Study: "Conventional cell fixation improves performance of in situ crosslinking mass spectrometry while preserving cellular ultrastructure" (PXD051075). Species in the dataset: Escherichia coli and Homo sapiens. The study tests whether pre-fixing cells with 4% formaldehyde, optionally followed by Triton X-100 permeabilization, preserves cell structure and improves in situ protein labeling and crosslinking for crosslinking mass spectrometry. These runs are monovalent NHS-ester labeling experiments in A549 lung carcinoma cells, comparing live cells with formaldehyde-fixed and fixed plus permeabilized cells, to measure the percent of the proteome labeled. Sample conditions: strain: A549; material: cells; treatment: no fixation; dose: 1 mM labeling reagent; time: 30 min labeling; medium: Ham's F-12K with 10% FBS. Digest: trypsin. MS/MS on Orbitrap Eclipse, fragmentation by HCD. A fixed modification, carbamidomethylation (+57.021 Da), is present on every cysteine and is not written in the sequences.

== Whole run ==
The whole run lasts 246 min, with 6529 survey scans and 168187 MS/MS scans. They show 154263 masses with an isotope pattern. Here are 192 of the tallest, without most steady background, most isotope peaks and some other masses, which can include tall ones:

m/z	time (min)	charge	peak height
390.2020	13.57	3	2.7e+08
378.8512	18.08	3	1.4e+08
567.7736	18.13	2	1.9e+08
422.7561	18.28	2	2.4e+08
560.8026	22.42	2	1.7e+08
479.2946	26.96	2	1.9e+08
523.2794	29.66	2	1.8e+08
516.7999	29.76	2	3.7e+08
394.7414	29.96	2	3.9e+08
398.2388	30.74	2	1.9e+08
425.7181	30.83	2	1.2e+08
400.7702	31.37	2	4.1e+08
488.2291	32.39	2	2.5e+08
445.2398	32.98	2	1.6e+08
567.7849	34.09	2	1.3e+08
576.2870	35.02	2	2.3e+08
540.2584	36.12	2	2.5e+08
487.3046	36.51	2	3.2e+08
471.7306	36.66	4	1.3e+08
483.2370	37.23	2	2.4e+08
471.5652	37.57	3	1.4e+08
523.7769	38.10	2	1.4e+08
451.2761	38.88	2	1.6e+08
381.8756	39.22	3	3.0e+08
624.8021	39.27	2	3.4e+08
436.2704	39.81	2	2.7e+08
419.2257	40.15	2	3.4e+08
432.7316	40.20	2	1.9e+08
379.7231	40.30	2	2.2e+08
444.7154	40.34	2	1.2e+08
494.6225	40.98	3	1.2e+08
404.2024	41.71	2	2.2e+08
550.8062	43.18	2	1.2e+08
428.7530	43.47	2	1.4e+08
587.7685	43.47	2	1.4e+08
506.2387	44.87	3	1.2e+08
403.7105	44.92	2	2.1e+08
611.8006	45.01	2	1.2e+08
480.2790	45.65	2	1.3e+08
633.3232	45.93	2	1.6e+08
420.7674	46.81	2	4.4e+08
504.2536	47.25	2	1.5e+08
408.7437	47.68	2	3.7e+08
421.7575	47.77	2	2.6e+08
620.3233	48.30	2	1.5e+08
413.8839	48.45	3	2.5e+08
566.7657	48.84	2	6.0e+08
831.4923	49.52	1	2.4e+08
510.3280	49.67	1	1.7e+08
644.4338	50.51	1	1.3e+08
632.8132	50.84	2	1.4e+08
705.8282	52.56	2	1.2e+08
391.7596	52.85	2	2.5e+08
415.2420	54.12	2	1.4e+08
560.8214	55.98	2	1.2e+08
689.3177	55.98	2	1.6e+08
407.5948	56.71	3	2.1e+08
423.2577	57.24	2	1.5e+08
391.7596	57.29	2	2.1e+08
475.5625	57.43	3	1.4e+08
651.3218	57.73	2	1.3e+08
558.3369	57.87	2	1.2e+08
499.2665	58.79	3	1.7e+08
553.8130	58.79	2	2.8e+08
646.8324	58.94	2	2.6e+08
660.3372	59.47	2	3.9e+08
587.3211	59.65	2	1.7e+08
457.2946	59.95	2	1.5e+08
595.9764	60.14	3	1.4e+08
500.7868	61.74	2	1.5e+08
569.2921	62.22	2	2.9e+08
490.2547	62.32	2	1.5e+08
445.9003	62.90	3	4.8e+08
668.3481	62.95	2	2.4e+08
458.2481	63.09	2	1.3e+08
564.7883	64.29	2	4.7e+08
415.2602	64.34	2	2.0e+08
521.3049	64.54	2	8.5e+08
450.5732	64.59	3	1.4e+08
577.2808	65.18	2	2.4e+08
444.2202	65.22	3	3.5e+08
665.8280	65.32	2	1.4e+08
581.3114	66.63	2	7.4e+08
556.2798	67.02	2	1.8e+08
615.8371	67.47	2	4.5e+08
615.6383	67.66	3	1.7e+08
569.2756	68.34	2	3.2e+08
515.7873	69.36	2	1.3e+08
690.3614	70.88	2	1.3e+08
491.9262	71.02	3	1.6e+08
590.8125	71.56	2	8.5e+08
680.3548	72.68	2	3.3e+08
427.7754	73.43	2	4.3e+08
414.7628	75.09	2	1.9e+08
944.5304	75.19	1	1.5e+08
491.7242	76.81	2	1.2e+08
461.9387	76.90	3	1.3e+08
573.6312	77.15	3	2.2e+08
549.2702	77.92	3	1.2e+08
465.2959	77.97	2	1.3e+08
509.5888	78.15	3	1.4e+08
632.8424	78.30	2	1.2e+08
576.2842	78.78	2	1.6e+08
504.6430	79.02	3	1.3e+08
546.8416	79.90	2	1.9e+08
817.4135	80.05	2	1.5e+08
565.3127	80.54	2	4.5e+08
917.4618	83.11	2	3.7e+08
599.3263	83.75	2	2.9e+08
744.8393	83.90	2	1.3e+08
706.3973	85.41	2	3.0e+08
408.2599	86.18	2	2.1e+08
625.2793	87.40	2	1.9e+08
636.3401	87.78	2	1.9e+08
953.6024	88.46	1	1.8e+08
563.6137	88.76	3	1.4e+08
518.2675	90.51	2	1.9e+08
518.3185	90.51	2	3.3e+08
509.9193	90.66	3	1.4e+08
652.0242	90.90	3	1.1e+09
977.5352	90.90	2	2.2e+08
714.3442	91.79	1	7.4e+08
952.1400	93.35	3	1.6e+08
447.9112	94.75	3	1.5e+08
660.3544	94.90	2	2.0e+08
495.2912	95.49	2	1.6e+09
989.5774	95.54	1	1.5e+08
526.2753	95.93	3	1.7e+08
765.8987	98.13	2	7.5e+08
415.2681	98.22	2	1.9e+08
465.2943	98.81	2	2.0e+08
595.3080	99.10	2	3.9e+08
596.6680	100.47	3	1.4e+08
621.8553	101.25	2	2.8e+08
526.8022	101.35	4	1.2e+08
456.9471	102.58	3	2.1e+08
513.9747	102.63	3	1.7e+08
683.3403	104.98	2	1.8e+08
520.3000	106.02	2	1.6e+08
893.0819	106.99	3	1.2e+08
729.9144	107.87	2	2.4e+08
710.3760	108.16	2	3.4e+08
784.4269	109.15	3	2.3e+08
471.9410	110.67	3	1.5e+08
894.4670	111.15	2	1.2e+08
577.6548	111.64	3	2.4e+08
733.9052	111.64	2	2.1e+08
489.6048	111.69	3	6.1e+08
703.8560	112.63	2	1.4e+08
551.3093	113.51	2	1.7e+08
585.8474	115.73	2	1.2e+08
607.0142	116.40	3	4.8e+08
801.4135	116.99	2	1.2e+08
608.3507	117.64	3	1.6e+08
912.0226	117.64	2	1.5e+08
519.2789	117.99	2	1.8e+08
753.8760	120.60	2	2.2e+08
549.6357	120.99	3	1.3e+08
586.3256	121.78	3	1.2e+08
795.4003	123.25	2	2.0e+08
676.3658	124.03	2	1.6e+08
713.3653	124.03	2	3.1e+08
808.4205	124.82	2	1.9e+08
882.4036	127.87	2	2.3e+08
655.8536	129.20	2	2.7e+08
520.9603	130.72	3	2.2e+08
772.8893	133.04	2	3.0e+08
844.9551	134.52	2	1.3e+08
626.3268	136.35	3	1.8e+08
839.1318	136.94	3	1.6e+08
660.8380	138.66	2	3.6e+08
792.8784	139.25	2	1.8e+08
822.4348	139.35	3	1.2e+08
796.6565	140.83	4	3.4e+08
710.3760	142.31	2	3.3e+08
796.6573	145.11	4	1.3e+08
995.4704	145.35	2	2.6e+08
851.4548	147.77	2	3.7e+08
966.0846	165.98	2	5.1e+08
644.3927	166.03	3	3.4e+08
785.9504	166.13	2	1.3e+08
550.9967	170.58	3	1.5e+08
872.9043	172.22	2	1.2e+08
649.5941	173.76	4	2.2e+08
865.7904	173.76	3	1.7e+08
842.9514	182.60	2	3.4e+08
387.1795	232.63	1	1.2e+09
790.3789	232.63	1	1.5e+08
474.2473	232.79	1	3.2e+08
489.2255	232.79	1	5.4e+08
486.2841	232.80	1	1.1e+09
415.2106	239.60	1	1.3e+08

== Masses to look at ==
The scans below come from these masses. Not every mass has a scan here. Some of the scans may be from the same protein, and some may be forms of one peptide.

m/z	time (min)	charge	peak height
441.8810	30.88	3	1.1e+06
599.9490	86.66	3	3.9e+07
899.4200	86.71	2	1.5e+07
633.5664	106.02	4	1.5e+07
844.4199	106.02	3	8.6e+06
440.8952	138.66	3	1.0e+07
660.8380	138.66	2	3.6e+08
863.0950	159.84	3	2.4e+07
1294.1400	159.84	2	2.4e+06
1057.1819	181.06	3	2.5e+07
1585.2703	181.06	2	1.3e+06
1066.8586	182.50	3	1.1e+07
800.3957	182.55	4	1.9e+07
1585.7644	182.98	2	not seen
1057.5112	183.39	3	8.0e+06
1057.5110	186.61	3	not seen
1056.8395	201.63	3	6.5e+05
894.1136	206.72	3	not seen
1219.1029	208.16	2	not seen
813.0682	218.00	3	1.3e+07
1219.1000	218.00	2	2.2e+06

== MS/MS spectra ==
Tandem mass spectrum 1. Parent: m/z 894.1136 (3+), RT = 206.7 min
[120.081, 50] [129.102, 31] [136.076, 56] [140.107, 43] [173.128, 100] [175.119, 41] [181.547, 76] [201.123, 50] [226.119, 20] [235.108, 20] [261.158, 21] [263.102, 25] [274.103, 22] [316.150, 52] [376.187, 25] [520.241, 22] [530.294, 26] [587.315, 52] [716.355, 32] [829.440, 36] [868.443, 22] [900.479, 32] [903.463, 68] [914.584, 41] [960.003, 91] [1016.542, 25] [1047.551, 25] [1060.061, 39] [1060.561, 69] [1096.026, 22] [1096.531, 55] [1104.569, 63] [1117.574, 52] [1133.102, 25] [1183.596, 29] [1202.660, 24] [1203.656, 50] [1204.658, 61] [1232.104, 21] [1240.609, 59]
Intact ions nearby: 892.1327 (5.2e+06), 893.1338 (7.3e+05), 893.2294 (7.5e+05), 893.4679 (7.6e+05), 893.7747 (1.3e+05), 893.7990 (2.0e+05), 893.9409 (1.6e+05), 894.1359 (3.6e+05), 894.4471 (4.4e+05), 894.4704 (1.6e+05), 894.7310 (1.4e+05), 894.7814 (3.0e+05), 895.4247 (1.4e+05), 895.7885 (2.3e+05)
Putative peptide: SLDMDSIIAEVK(prop)AQYEDIANRSR
Reliability: 30%
Not ruled out: -
Fragment annotation:
y1 175.119
y15 2+ 903.463
y16 2+ 960.003
y17 2+ 1016.542
y18 2+ 1060.061
y19 2+ 1117.574
y21 2+ 1240.609
b2 201.123
b3 316.150
y21-NH3 2+ 1232.104
a2 173.128
Y immonium 136.076
y18 2+ isotope 1060.561

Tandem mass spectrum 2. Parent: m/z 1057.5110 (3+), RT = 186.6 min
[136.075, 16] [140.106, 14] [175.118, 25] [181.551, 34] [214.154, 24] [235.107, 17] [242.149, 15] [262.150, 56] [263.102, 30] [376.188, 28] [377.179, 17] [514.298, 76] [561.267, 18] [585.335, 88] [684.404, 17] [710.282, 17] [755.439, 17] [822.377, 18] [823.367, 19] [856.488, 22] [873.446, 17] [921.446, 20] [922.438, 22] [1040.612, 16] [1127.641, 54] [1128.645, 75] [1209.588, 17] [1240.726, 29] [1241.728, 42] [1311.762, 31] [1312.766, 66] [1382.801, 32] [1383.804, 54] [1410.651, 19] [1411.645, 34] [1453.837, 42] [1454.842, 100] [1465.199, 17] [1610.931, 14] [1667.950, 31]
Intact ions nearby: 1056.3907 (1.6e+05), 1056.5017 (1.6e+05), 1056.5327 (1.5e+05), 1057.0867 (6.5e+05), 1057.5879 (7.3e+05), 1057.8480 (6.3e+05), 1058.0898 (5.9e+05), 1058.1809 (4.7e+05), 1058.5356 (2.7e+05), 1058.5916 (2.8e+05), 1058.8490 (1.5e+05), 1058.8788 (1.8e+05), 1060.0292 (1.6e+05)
Putative peptide: QLYEEEIRELQSQISDTSVVLSMDN(deam)SR
Reliability: 90%
Not ruled out: -
Fragment annotation:
y1 175.118
y2 262.150
y3 377.179
y6 710.282
y7 823.367
y8 922.438
y11 1209.588
y13 1411.645
y25 2+ 1465.199
b2 242.149
a2 214.154
Y immonium 136.075

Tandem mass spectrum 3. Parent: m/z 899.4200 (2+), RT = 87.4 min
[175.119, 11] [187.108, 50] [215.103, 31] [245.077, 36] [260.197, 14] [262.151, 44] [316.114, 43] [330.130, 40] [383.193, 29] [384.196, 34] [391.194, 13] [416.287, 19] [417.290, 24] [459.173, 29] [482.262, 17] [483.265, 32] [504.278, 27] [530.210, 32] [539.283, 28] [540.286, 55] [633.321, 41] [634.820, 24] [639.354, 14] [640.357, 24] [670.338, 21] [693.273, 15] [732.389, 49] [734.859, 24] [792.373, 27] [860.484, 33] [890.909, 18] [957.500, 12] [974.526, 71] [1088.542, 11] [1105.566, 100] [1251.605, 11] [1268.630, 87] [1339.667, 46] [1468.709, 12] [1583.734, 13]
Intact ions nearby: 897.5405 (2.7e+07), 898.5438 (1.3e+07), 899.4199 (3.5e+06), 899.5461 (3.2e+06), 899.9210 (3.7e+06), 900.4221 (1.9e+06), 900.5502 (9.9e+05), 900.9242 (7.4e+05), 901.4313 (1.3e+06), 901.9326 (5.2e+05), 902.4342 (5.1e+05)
Putative peptide: DVDEAYMNKVELESR
Reliability: 99%
Not ruled out: -
Fragment annotation:
y1 175.119
y2 262.151
y3 391.194
y4 504.278
y5 633.321
y6 732.389
y7 860.484
y8 974.526
y9 1105.566
y10 1268.630
y10 2+ 634.820
y11 1339.667
y11 2+ 670.338
y12 1468.709
y12 2+ 734.859
y13 1583.734
y13 2+ 792.373
b2 215.103
b3 330.130
b4 459.173
b5 530.210
b6 693.273
y8-NH3 957.500
y9-NH3 1088.542
y10-NH3 1251.605
a2 187.108
precursor-NH3 2+ 890.909
DE internal 245.077
DEA internal 316.114

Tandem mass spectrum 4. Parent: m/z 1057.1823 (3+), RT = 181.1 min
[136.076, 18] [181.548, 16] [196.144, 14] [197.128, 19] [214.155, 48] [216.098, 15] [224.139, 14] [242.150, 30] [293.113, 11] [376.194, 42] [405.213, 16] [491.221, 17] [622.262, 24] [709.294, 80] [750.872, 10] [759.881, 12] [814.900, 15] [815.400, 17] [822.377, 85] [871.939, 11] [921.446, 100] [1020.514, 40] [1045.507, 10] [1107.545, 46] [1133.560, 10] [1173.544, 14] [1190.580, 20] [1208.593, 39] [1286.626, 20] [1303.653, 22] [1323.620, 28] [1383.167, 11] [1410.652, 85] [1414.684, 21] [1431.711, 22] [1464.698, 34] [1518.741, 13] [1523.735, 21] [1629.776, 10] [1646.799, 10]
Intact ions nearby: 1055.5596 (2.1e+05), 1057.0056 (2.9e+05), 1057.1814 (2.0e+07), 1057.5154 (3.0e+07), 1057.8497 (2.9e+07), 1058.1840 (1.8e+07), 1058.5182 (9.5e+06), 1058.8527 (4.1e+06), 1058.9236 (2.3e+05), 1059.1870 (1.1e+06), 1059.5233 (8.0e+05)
Relative to scan 2, this peptide measures about 0.99 Da lighter. The peaks in common include that scan's b2. Shifted by that mass: that scan's y3 to 376.194, y6 to 709.294, y7 to 822.377, y8 to 921.446, y11 to 1208.593.
Putative peptide: QLYEEEIRELQSQISDTSVVLSMDNSR
Reliability: 99%
Not ruled out: -
Fragment annotation:
y3 376.194
y4 491.221
y5 622.262
y6 709.294
y7 822.377
y8 921.446
y9 1020.514
y10 1107.545
y11 1208.593
y12 1323.620
y13 1410.652
y14 1523.735
y24 2+ 1383.167
y25 2+ 1464.698
b2 242.150
b3 405.213
b10 1303.653
b11 1431.711
b12 1518.741
b12 2+ 759.881
b13 1646.799
b2-H2O 224.139
b9-NH3 1173.544
b10-NH3 1286.626
b11-NH3 1414.684
b12-H2O 2+ 750.872
b13-NH3 1629.776
b13-H2O 2+ 814.900
b14-NH3 2+ 871.939
a2 214.155
QS internal 216.098
YE internal 293.113
Y immonium 136.076
b13-H2O 2+ isotope 815.400

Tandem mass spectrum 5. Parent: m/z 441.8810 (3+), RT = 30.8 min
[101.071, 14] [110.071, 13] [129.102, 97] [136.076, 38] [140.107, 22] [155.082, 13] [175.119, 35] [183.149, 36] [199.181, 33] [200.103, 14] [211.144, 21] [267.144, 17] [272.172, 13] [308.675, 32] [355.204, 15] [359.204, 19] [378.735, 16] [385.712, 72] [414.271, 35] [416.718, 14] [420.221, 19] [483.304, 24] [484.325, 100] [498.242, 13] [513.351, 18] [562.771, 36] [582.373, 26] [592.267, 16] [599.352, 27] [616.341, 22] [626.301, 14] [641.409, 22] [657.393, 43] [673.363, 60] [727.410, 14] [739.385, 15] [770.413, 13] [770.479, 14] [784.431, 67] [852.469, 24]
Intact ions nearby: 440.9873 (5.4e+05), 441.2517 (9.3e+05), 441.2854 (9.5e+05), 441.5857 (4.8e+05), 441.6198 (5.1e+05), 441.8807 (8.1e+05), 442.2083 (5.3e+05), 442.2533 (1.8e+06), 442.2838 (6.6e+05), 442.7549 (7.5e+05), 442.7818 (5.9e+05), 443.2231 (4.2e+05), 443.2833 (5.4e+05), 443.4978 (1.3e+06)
Putative peptide: AQYEDIAN(deam)RSR
Reliability: 80%
Not ruled out: -
Fragment annotation:
y1 175.119
y4 2+ 267.144
y6 2+ 359.204
y7 2+ 416.718
y9 2+ 562.771
b2 200.103
Q immonium 101.071
Y immonium 136.076

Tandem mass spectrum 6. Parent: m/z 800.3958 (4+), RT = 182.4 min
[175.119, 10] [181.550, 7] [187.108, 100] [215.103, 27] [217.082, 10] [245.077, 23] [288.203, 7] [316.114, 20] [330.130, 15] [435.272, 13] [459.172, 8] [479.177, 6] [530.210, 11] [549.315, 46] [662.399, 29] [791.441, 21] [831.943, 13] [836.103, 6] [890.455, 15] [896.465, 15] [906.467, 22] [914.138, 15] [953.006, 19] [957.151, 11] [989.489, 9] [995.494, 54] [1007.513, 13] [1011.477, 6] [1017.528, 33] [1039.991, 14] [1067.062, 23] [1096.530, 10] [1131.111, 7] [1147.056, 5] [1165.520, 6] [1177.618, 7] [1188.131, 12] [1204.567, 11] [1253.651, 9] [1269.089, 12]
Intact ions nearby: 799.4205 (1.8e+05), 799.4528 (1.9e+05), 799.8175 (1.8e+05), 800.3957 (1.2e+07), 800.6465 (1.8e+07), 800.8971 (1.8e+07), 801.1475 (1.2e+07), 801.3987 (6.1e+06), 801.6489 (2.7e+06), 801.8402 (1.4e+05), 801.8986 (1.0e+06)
Compared with scan 3, the neutral mass is about 1400.73 Da heavier. Shared peaks include scan 3's b2, b3, b4, b5 and y1.
Putative peptide: DVDEAYMNKVELESRLEGLTDEINFLR
Reliability: 99%
Not ruled out: -
Fragment annotation:
y1 175.119
y2 288.203
y3 435.272
y4 549.315
y5 662.399
y6 791.441
y7 906.467
y8 1007.513
y10 1177.618
y14 2+ 831.943
y15 2+ 896.465
y16 2+ 953.006
y17 2+ 1017.528
y18 2+ 1067.062
y19 2+ 1131.111
y20 2+ 1188.131
y21 2+ 1253.651
y21 3+ 836.103
y22 3+ 890.455
y23 3+ 914.138
y24 3+ 957.151
y25 3+ 995.494
b2 215.103
b3 330.130
b4 459.172
b5 530.210
b10 1165.520
b17 2+ 1011.477
b18 2+ 1039.991
b19 2+ 1096.530
b20 2+ 1147.056
b21 2+ 1204.567
b22 2+ 1269.089
a2 187.108
ES internal 217.082
DE internal 245.077
DEA internal 316.114
DEAY internal 479.177

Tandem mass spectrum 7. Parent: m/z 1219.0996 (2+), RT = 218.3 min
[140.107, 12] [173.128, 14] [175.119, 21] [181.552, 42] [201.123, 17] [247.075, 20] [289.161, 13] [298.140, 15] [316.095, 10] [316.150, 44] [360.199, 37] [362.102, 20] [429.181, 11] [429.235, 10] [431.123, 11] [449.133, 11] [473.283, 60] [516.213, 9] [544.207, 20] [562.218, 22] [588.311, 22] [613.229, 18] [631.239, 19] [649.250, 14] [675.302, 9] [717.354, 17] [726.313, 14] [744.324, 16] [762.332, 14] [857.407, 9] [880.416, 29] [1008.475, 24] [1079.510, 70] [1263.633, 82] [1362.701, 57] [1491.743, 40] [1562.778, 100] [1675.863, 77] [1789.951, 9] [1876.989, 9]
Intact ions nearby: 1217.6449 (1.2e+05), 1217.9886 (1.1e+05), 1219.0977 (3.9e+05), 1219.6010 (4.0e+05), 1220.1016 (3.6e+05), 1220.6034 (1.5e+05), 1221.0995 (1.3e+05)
Putative peptide: SLDMDSIIAEVK(prop)AQYEDIANR
Reliability: 90%
Not ruled out: -
Fragment annotation:
y1 175.119
y2 289.161
y3 360.199
y4 473.283
y5 588.311
y6 717.354
y7 880.416
y8 1008.475
y9 1079.510
y10 1263.633
y11 1362.701
y12 1491.743
y13 1562.778
y14 1675.863
b2 201.123
b3 316.150
b5 562.218
b6 649.250
b7 762.332
b3-H2O 298.140
b4-H2O 429.181
b5-H2O 544.207
b6-H2O 631.239
b7-H2O 744.324
b8-H2O 857.407
a2 173.128
DM internal 247.075
DMD internal 362.102
DSII internal 429.235
DMDS internal 449.133

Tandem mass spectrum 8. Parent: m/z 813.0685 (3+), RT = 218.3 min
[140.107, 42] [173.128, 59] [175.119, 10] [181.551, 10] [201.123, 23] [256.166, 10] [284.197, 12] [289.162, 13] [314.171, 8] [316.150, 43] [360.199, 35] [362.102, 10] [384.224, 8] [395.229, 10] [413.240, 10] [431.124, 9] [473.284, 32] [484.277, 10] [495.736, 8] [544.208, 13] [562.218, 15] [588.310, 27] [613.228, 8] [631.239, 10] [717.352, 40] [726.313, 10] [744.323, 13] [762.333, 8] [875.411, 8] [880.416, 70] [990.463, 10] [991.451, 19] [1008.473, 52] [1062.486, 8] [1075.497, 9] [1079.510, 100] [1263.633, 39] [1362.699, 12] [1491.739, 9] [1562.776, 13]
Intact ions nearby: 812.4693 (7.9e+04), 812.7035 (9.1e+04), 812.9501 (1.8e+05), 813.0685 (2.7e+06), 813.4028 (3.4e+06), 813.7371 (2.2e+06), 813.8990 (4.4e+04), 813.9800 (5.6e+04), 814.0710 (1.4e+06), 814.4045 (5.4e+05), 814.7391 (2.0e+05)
Same neutral mass as scan 7, at another charge and at about the same time. Shared peaks include that scan's y6, y7, y8, y9, y10, y11, y12 and y13.
Putative peptide: SLDMDSIIAEVK(prop)AQYEDIANR
Reliability: 90%
Not ruled out: -
Fragment annotation:
y1 175.119
y2 289.162
y3 360.199
y4 473.284
y5 588.310
y6 717.352
y7 880.416
y8 1008.473
y9 1079.510
y10 1263.633
y11 1362.699
y12 1491.739
y13 1562.776
b2 201.123
b3 316.150
b5 562.218
b7 762.333
b8 875.411
b10 1075.497
y8-H2O 990.463
y8-NH3 991.451
y8-H2O 2+ 495.736
y9-NH3 1062.486
b5-H2O 544.208
b6-H2O 631.239
b7-H2O 744.323
a2 173.128
K(prop)A internal 256.166
VK(prop) internal 284.197
IAE internal 314.171
DMD internal 362.102
K(prop)AQ internal 384.224
EVK(prop)-H2O internal 395.229
EVK(prop) internal 413.240
AEVK(prop) internal 484.277

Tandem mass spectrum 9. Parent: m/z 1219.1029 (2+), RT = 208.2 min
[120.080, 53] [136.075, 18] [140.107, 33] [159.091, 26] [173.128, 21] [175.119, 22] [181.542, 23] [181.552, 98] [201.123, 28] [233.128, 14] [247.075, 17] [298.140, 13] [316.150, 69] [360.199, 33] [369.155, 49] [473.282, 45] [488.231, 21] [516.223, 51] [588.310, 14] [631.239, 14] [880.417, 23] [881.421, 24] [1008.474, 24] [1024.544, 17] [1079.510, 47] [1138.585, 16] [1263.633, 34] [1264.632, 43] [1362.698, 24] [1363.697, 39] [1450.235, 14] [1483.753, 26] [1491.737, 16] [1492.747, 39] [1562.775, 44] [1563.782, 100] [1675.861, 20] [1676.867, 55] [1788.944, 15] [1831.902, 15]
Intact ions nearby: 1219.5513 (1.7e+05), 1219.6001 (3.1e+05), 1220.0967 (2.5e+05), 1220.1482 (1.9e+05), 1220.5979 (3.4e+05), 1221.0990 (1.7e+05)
The same precursor as scan 7, but 10 min earlier. The peaks in common include that scan's y7, y8, y9, y10, y11, y12, y13 and y14.
Putative peptide: SLDMDSIIAEVK(prop)AQYEDIANR
Reliability: 90%
Not ruled out: -
Fragment annotation:
y1 175.119
y3 360.199
y4 473.282
y5 588.310
y7 880.417
y8 1008.474
y9 1079.510
y10 1263.633
y11 1362.698
y12 1491.737
y13 1562.775
y14 1675.861
y15 1788.944
b2 201.123
b3 316.150
b3-H2O 298.140
b6-H2O 631.239
a2 173.128
DM internal 247.075
Y immonium 136.075
y7 isotope 881.421
y10 isotope 1264.632
y11 isotope 1363.697

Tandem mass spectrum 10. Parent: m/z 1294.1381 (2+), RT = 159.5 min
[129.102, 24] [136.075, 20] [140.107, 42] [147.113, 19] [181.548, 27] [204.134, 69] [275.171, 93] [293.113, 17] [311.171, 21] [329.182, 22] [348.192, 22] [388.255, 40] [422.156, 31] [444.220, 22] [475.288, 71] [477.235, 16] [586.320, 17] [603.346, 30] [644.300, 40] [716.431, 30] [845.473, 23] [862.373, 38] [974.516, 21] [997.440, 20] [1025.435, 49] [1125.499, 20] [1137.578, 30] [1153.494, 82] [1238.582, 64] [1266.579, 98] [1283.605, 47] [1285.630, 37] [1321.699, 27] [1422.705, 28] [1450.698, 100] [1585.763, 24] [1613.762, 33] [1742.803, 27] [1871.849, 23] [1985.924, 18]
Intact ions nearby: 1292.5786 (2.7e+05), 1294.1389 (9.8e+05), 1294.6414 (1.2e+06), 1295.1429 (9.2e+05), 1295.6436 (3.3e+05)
Putative peptide: SRAEAESMYQIK(prop)YEELQSLAGK
Reliability: 90%
Not ruled out: -
Fragment annotation:
y1 147.113
y2 204.134
y3 275.171
y4 388.255
y5 475.288
y6 603.346
y7 716.431
y8 845.473
y9 974.516
y10 1137.578
y11 1321.699
b4 444.220
b6 644.300
b8 862.373
b9 1025.435
b10 1153.494
b11 1266.579
b12 1450.698
b13 1613.762
b14 1742.803
b15 1871.849
y1-H2O 129.102
y6-NH3 586.320
a9 997.440
a10 1125.499
a11 1238.582
a12 1422.705
a13 1585.763
precursor-NH3 2+ 1285.630
YE internal 293.113
LQS-H2O internal 311.171
LQS internal 329.182
K(prop)Y internal 348.192
YEE internal 422.156
K(prop)YE internal 477.235
Y immonium 136.075

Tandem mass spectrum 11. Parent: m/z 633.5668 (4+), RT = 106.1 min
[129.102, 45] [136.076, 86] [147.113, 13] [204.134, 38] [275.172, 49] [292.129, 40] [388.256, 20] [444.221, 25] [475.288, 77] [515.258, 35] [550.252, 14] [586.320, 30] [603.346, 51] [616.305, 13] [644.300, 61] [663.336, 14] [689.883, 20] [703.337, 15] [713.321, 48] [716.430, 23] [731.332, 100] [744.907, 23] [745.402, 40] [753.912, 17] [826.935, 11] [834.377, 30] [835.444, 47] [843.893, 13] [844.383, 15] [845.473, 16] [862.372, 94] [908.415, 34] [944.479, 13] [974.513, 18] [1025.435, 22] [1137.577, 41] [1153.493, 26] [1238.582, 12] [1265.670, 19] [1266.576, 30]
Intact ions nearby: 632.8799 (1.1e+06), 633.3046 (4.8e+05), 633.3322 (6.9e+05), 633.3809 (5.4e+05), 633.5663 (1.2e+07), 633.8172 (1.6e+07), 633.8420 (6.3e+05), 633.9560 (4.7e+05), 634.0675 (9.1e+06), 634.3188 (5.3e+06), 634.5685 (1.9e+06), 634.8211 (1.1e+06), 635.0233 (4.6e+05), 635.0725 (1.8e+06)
Against scan 10, the neutral mass is about 56.02 Da lighter. Shared peaks include that scan's y3, y4, y5, y6, y7, y8, y9 and y10. Moved by the same mass: scan 10's y11 to 1265.670.
Putative peptide: SRAEAESMYQIKYEELQSLAGK
Reliability: 99%
Not ruled out: -
Fragment annotation:
y1 147.113
y2 204.134
y3 275.172
y4 388.256
y5 475.288
y6 603.346
y7 716.430
y8 845.473
y9 974.513
y10 1137.577
y11 1265.670
y12 2+ 689.883
y13 2+ 753.912
y14 2+ 835.444
y16 2+ 944.479
b4 444.221
b5 515.258
b6 644.300
b7 731.332
b8 862.372
b9 1025.435
b10 1153.493
b11 1266.576
b14 2+ 843.893
b15 2+ 908.415
y1-H2O 129.102
y6-NH3 586.320
y13-H2O 2+ 744.907
y13-NH3 2+ 745.402
y14-NH3 2+ 826.935
b7-H2O 713.321
a6 616.305
a7 703.337
a8 834.377
a11 1238.582
YQ internal 292.129
KYEE internal 550.252
Y immonium 136.076

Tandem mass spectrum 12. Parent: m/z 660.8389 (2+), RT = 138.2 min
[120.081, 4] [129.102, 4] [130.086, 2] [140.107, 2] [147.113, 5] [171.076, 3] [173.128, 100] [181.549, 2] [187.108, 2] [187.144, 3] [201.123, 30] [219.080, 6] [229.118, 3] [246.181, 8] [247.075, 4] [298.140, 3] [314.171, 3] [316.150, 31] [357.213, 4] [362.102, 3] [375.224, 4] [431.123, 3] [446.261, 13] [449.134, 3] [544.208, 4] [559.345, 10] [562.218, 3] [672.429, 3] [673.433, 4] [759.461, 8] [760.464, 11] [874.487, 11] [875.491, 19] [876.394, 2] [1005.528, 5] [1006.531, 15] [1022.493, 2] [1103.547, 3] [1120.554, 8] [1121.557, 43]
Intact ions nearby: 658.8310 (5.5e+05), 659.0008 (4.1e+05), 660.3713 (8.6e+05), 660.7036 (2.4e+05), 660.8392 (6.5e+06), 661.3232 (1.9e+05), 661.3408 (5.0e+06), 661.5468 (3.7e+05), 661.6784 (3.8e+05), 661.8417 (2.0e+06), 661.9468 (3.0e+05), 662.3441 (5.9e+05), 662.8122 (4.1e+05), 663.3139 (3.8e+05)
Relative to scan 8, this peptide measures about 1116.52 Da lighter. The peaks in common include that scan's b2, b3 and b5. Moved by the same mass: scan 8's y10 to 147.113 (y1 here), y11 to 246.181 (y2 here), y12 to 375.224 (y3 here), y13 to 446.261 (y4 here).
Putative peptide: SLDMDSIIAEVK
Reliability: 99%
Not ruled out: -
Fragment annotation:
y1 147.113
y2 246.181
y3 375.224
y4 446.261
y5 559.345
y6 672.429
y7 759.461
y8 874.487
y9 1005.528
y10 1120.554
b2 201.123
b3 316.150
b5 562.218
y1-H2O 129.102
y1-NH3 130.086
y3-H2O 357.213
b3-H2O 298.140
b5-H2O 544.208
a2 173.128
DM-CO internal 219.080
LD internal 229.118
DM internal 247.075
IAE internal 314.171
DMD internal 362.102
DMDS internal 449.134

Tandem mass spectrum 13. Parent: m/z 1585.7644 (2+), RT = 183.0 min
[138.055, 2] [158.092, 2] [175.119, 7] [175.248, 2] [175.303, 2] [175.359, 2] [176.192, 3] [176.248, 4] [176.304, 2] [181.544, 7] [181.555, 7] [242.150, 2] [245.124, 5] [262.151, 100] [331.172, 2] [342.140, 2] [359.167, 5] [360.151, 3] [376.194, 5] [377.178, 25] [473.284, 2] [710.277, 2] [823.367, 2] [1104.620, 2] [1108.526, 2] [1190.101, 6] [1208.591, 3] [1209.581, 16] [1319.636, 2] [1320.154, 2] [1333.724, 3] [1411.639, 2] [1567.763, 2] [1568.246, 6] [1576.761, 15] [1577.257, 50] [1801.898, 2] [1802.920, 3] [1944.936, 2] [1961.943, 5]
Same neutral mass as scan 2, in a different charge state, but 4 min earlier. Recurring here: that scan's b2, y1, y2, y3, y6, y7, y11 and y13.
Putative peptide: QLYEEEIRELQSQISDTSVVLSMDN(deam)SR
Reliability: 90%
Not ruled out: -
Fragment annotation:
y1 175.119
y2 262.151
y3 377.178
y6 710.277
y7 823.367
y10 1108.526
y11 1209.581
y13 1411.639
y21 2+ 1190.101
b2 242.150
b16 1961.943
y1-NH3 158.092
y2-NH3 245.124
y3-H2O 359.167
y3-NH3 360.151
precursor-H2O 2+ 1576.761
precursor-NH3 2+ 1577.257

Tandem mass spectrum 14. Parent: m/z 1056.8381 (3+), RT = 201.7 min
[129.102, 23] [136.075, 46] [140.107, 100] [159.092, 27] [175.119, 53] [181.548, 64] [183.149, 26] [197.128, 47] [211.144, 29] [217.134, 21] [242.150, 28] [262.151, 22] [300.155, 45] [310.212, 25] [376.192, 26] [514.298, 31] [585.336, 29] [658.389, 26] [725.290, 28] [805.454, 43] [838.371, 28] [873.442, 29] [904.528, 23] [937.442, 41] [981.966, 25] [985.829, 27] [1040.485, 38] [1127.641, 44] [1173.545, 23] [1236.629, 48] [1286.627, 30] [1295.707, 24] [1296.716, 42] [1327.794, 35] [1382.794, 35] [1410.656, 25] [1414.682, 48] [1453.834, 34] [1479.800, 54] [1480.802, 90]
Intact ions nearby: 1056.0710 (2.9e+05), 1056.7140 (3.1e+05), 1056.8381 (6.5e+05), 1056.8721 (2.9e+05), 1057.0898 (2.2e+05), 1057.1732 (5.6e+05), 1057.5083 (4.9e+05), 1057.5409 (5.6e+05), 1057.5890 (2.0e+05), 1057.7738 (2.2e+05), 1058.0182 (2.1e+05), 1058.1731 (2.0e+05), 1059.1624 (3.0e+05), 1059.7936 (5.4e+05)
Putative peptide: (pyro)-QLYEEEIRELQSQISDTSVVLSM(ox)DNSR
Reliability: 90%
Not ruled out: -
Fragment annotation:
y1 175.119
y2 262.151
y3 376.192
y6 725.290
y7 838.371
y8 937.442
b9 1173.545
b10 1286.627
b11 1414.682
y8-CH4SO 873.442
a2 197.128
Y immonium 136.075

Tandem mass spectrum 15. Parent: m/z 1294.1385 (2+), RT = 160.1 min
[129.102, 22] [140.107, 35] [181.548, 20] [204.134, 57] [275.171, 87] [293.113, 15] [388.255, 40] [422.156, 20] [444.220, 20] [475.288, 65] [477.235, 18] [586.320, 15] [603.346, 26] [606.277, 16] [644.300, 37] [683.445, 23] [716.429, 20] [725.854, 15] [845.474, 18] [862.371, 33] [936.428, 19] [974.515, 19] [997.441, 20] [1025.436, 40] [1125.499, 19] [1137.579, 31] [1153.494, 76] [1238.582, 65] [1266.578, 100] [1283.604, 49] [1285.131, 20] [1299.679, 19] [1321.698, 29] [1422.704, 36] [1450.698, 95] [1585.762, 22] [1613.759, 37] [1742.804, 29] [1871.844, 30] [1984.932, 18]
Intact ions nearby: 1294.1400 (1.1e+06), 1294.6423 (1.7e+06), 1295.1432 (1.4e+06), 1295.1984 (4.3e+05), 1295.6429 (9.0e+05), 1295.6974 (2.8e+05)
The same precursor as scan 10. Recurring here: scan 10's y4, y5, y6, y7, y8, y9, y10 and y11.
Putative peptide: SRAEAESMYQIK(prop)YEELQSLAGK
Reliability: 90%
Not ruled out: -
Fragment annotation:
y2 204.134
y3 275.171
y4 388.255
y5 475.288
y6 603.346
y7 716.429
y8 845.474
y9 974.515
y10 1137.579
y11 1321.698
b4 444.220
b6 644.300
b8 862.371
b9 1025.436
b10 1153.494
b11 1266.578
b12 1450.698
b12 2+ 725.854
b13 1613.759
b14 1742.804
b15 1871.844
b15 2+ 936.428
b16 1984.932
y1-H2O 129.102
y6-NH3 586.320
a9 997.441
a10 1125.499
a11 1238.582
a12 1422.704
a13 1585.762
precursor-H2O 2+ 1285.131
YE internal 293.113
YEE internal 422.156
K(prop)YE internal 477.235
K(prop)YEE internal 606.277

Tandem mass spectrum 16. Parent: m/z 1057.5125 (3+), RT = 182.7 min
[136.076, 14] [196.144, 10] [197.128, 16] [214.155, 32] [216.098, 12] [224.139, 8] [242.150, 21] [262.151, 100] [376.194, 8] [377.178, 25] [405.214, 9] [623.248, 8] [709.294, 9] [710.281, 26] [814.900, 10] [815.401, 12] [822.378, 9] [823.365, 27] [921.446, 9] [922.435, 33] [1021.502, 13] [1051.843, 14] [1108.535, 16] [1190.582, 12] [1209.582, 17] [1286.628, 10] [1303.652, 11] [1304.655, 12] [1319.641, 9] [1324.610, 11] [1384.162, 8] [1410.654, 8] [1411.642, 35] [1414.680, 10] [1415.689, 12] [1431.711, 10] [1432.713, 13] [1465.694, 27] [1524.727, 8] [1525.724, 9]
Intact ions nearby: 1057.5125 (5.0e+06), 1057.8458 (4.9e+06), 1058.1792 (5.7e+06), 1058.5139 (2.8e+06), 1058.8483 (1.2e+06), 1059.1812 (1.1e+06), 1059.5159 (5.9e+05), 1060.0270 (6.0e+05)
The same neutral mass as scan 13, in a different charge state and at about the same time. Recurring here: that scan's b2, y2, y3, y6, y7, y10, y11 and y13.
Putative peptide: QLYEEEIRELQSQISDTSVVLSMDN(deam)SR
Reliability: 99%
Not ruled out: -
Fragment annotation:
y2 262.151
y3 377.178
y5 623.248
y6 710.281
y7 823.365
y8 922.435
y9 1021.502
y10 1108.535
y11 1209.582
y12 1324.610
y13 1411.642
y14 1524.727
b2 242.150
b3 405.214
b9 1190.582
b10 1303.652
b11 1431.711
b2-H2O 224.139
b10-NH3 1286.628
b11-NH3 1414.680
b13-H2O 2+ 814.900
b13-NH3 2+ 815.401
a2 214.155
precursor-NH3 3+ 1051.843
QS internal 216.098
Y immonium 136.076
b10 isotope 1304.655
b11-NH3 isotope 1415.689
b11 isotope 1432.713
y14 isotope 1525.724

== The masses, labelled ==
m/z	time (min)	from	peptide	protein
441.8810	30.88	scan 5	AQYEDIAN(deam)RSR (uncertain)	KRT8 (or a close relative), if the peptide is right
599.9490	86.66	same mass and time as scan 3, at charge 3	DVDEAYMNKVELESR	KRT8 (or a close relative)
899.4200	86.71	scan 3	DVDEAYMNKVELESR	KRT8 (or a close relative)
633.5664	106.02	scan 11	SRAEAESMYQIKYEELQSLAGK	KRT8 (or a close relative)
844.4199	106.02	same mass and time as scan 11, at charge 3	SRAEAESMYQIKYEELQSLAGK	KRT8 (or a close relative)
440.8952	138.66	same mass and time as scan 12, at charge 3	SLDMDSIIAEVK	KRT8 (or a close relative)
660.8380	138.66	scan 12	SLDMDSIIAEVK	KRT8 (or a close relative)
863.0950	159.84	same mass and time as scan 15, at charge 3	SRAEAESMYQIK(prop)YEELQSLAGK	KRT8 (or a close relative)
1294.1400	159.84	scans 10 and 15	SRAEAESMYQIK(prop)YEELQSLAGK	KRT8 (or a close relative)
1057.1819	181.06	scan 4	QLYEEEIRELQSQISDTSVVLSMDNSR	KRT8 (or a close relative)
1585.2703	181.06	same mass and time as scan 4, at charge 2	QLYEEEIRELQSQISDTSVVLSMDNSR	KRT8 (or a close relative)
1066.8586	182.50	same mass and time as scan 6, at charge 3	DVDEAYMNKVELESRLEGLTDEINFLR	KRT8 (or a close relative)
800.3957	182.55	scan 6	DVDEAYMNKVELESRLEGLTDEINFLR	KRT8 (or a close relative)
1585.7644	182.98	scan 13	QLYEEEIRELQSQISDTSVVLSMDN(deam)SR	KRT8 (or a close relative)
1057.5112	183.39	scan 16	QLYEEEIRELQSQISDTSVVLSMDN(deam)SR	KRT8 (or a close relative)
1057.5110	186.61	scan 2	QLYEEEIRELQSQISDTSVVLSMDN(deam)SR	KRT8 (or a close relative)
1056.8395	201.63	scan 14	(pyro)-QLYEEEIRELQSQISDTSVVLSM(ox)DNSR	KRT8 (or a close relative)
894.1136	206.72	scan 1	SLDMDSIIAEVK(prop)AQYEDIANRSR (only a guess)	KRT8 (or a close relative), if the peptide is right
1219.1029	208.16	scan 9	SLDMDSIIAEVK(prop)AQYEDIANR	KRT8 (or a close relative)
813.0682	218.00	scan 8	SLDMDSIIAEVK(prop)AQYEDIANR	KRT8 (or a close relative)
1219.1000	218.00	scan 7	SLDMDSIIAEVK(prop)AQYEDIANR	KRT8 (or a close relative)

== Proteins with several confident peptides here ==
- Scans 2, 3, 4, 6, 7, 8, 9, 10, 11, 12, 13, 14, 15 and 16: 6 peptides of Keratin, type II cytoskeletal 8 (KRT8, P05787). These scans cover residues 199-295 of its 483 residues. Scans 1 and 5 may belong here too.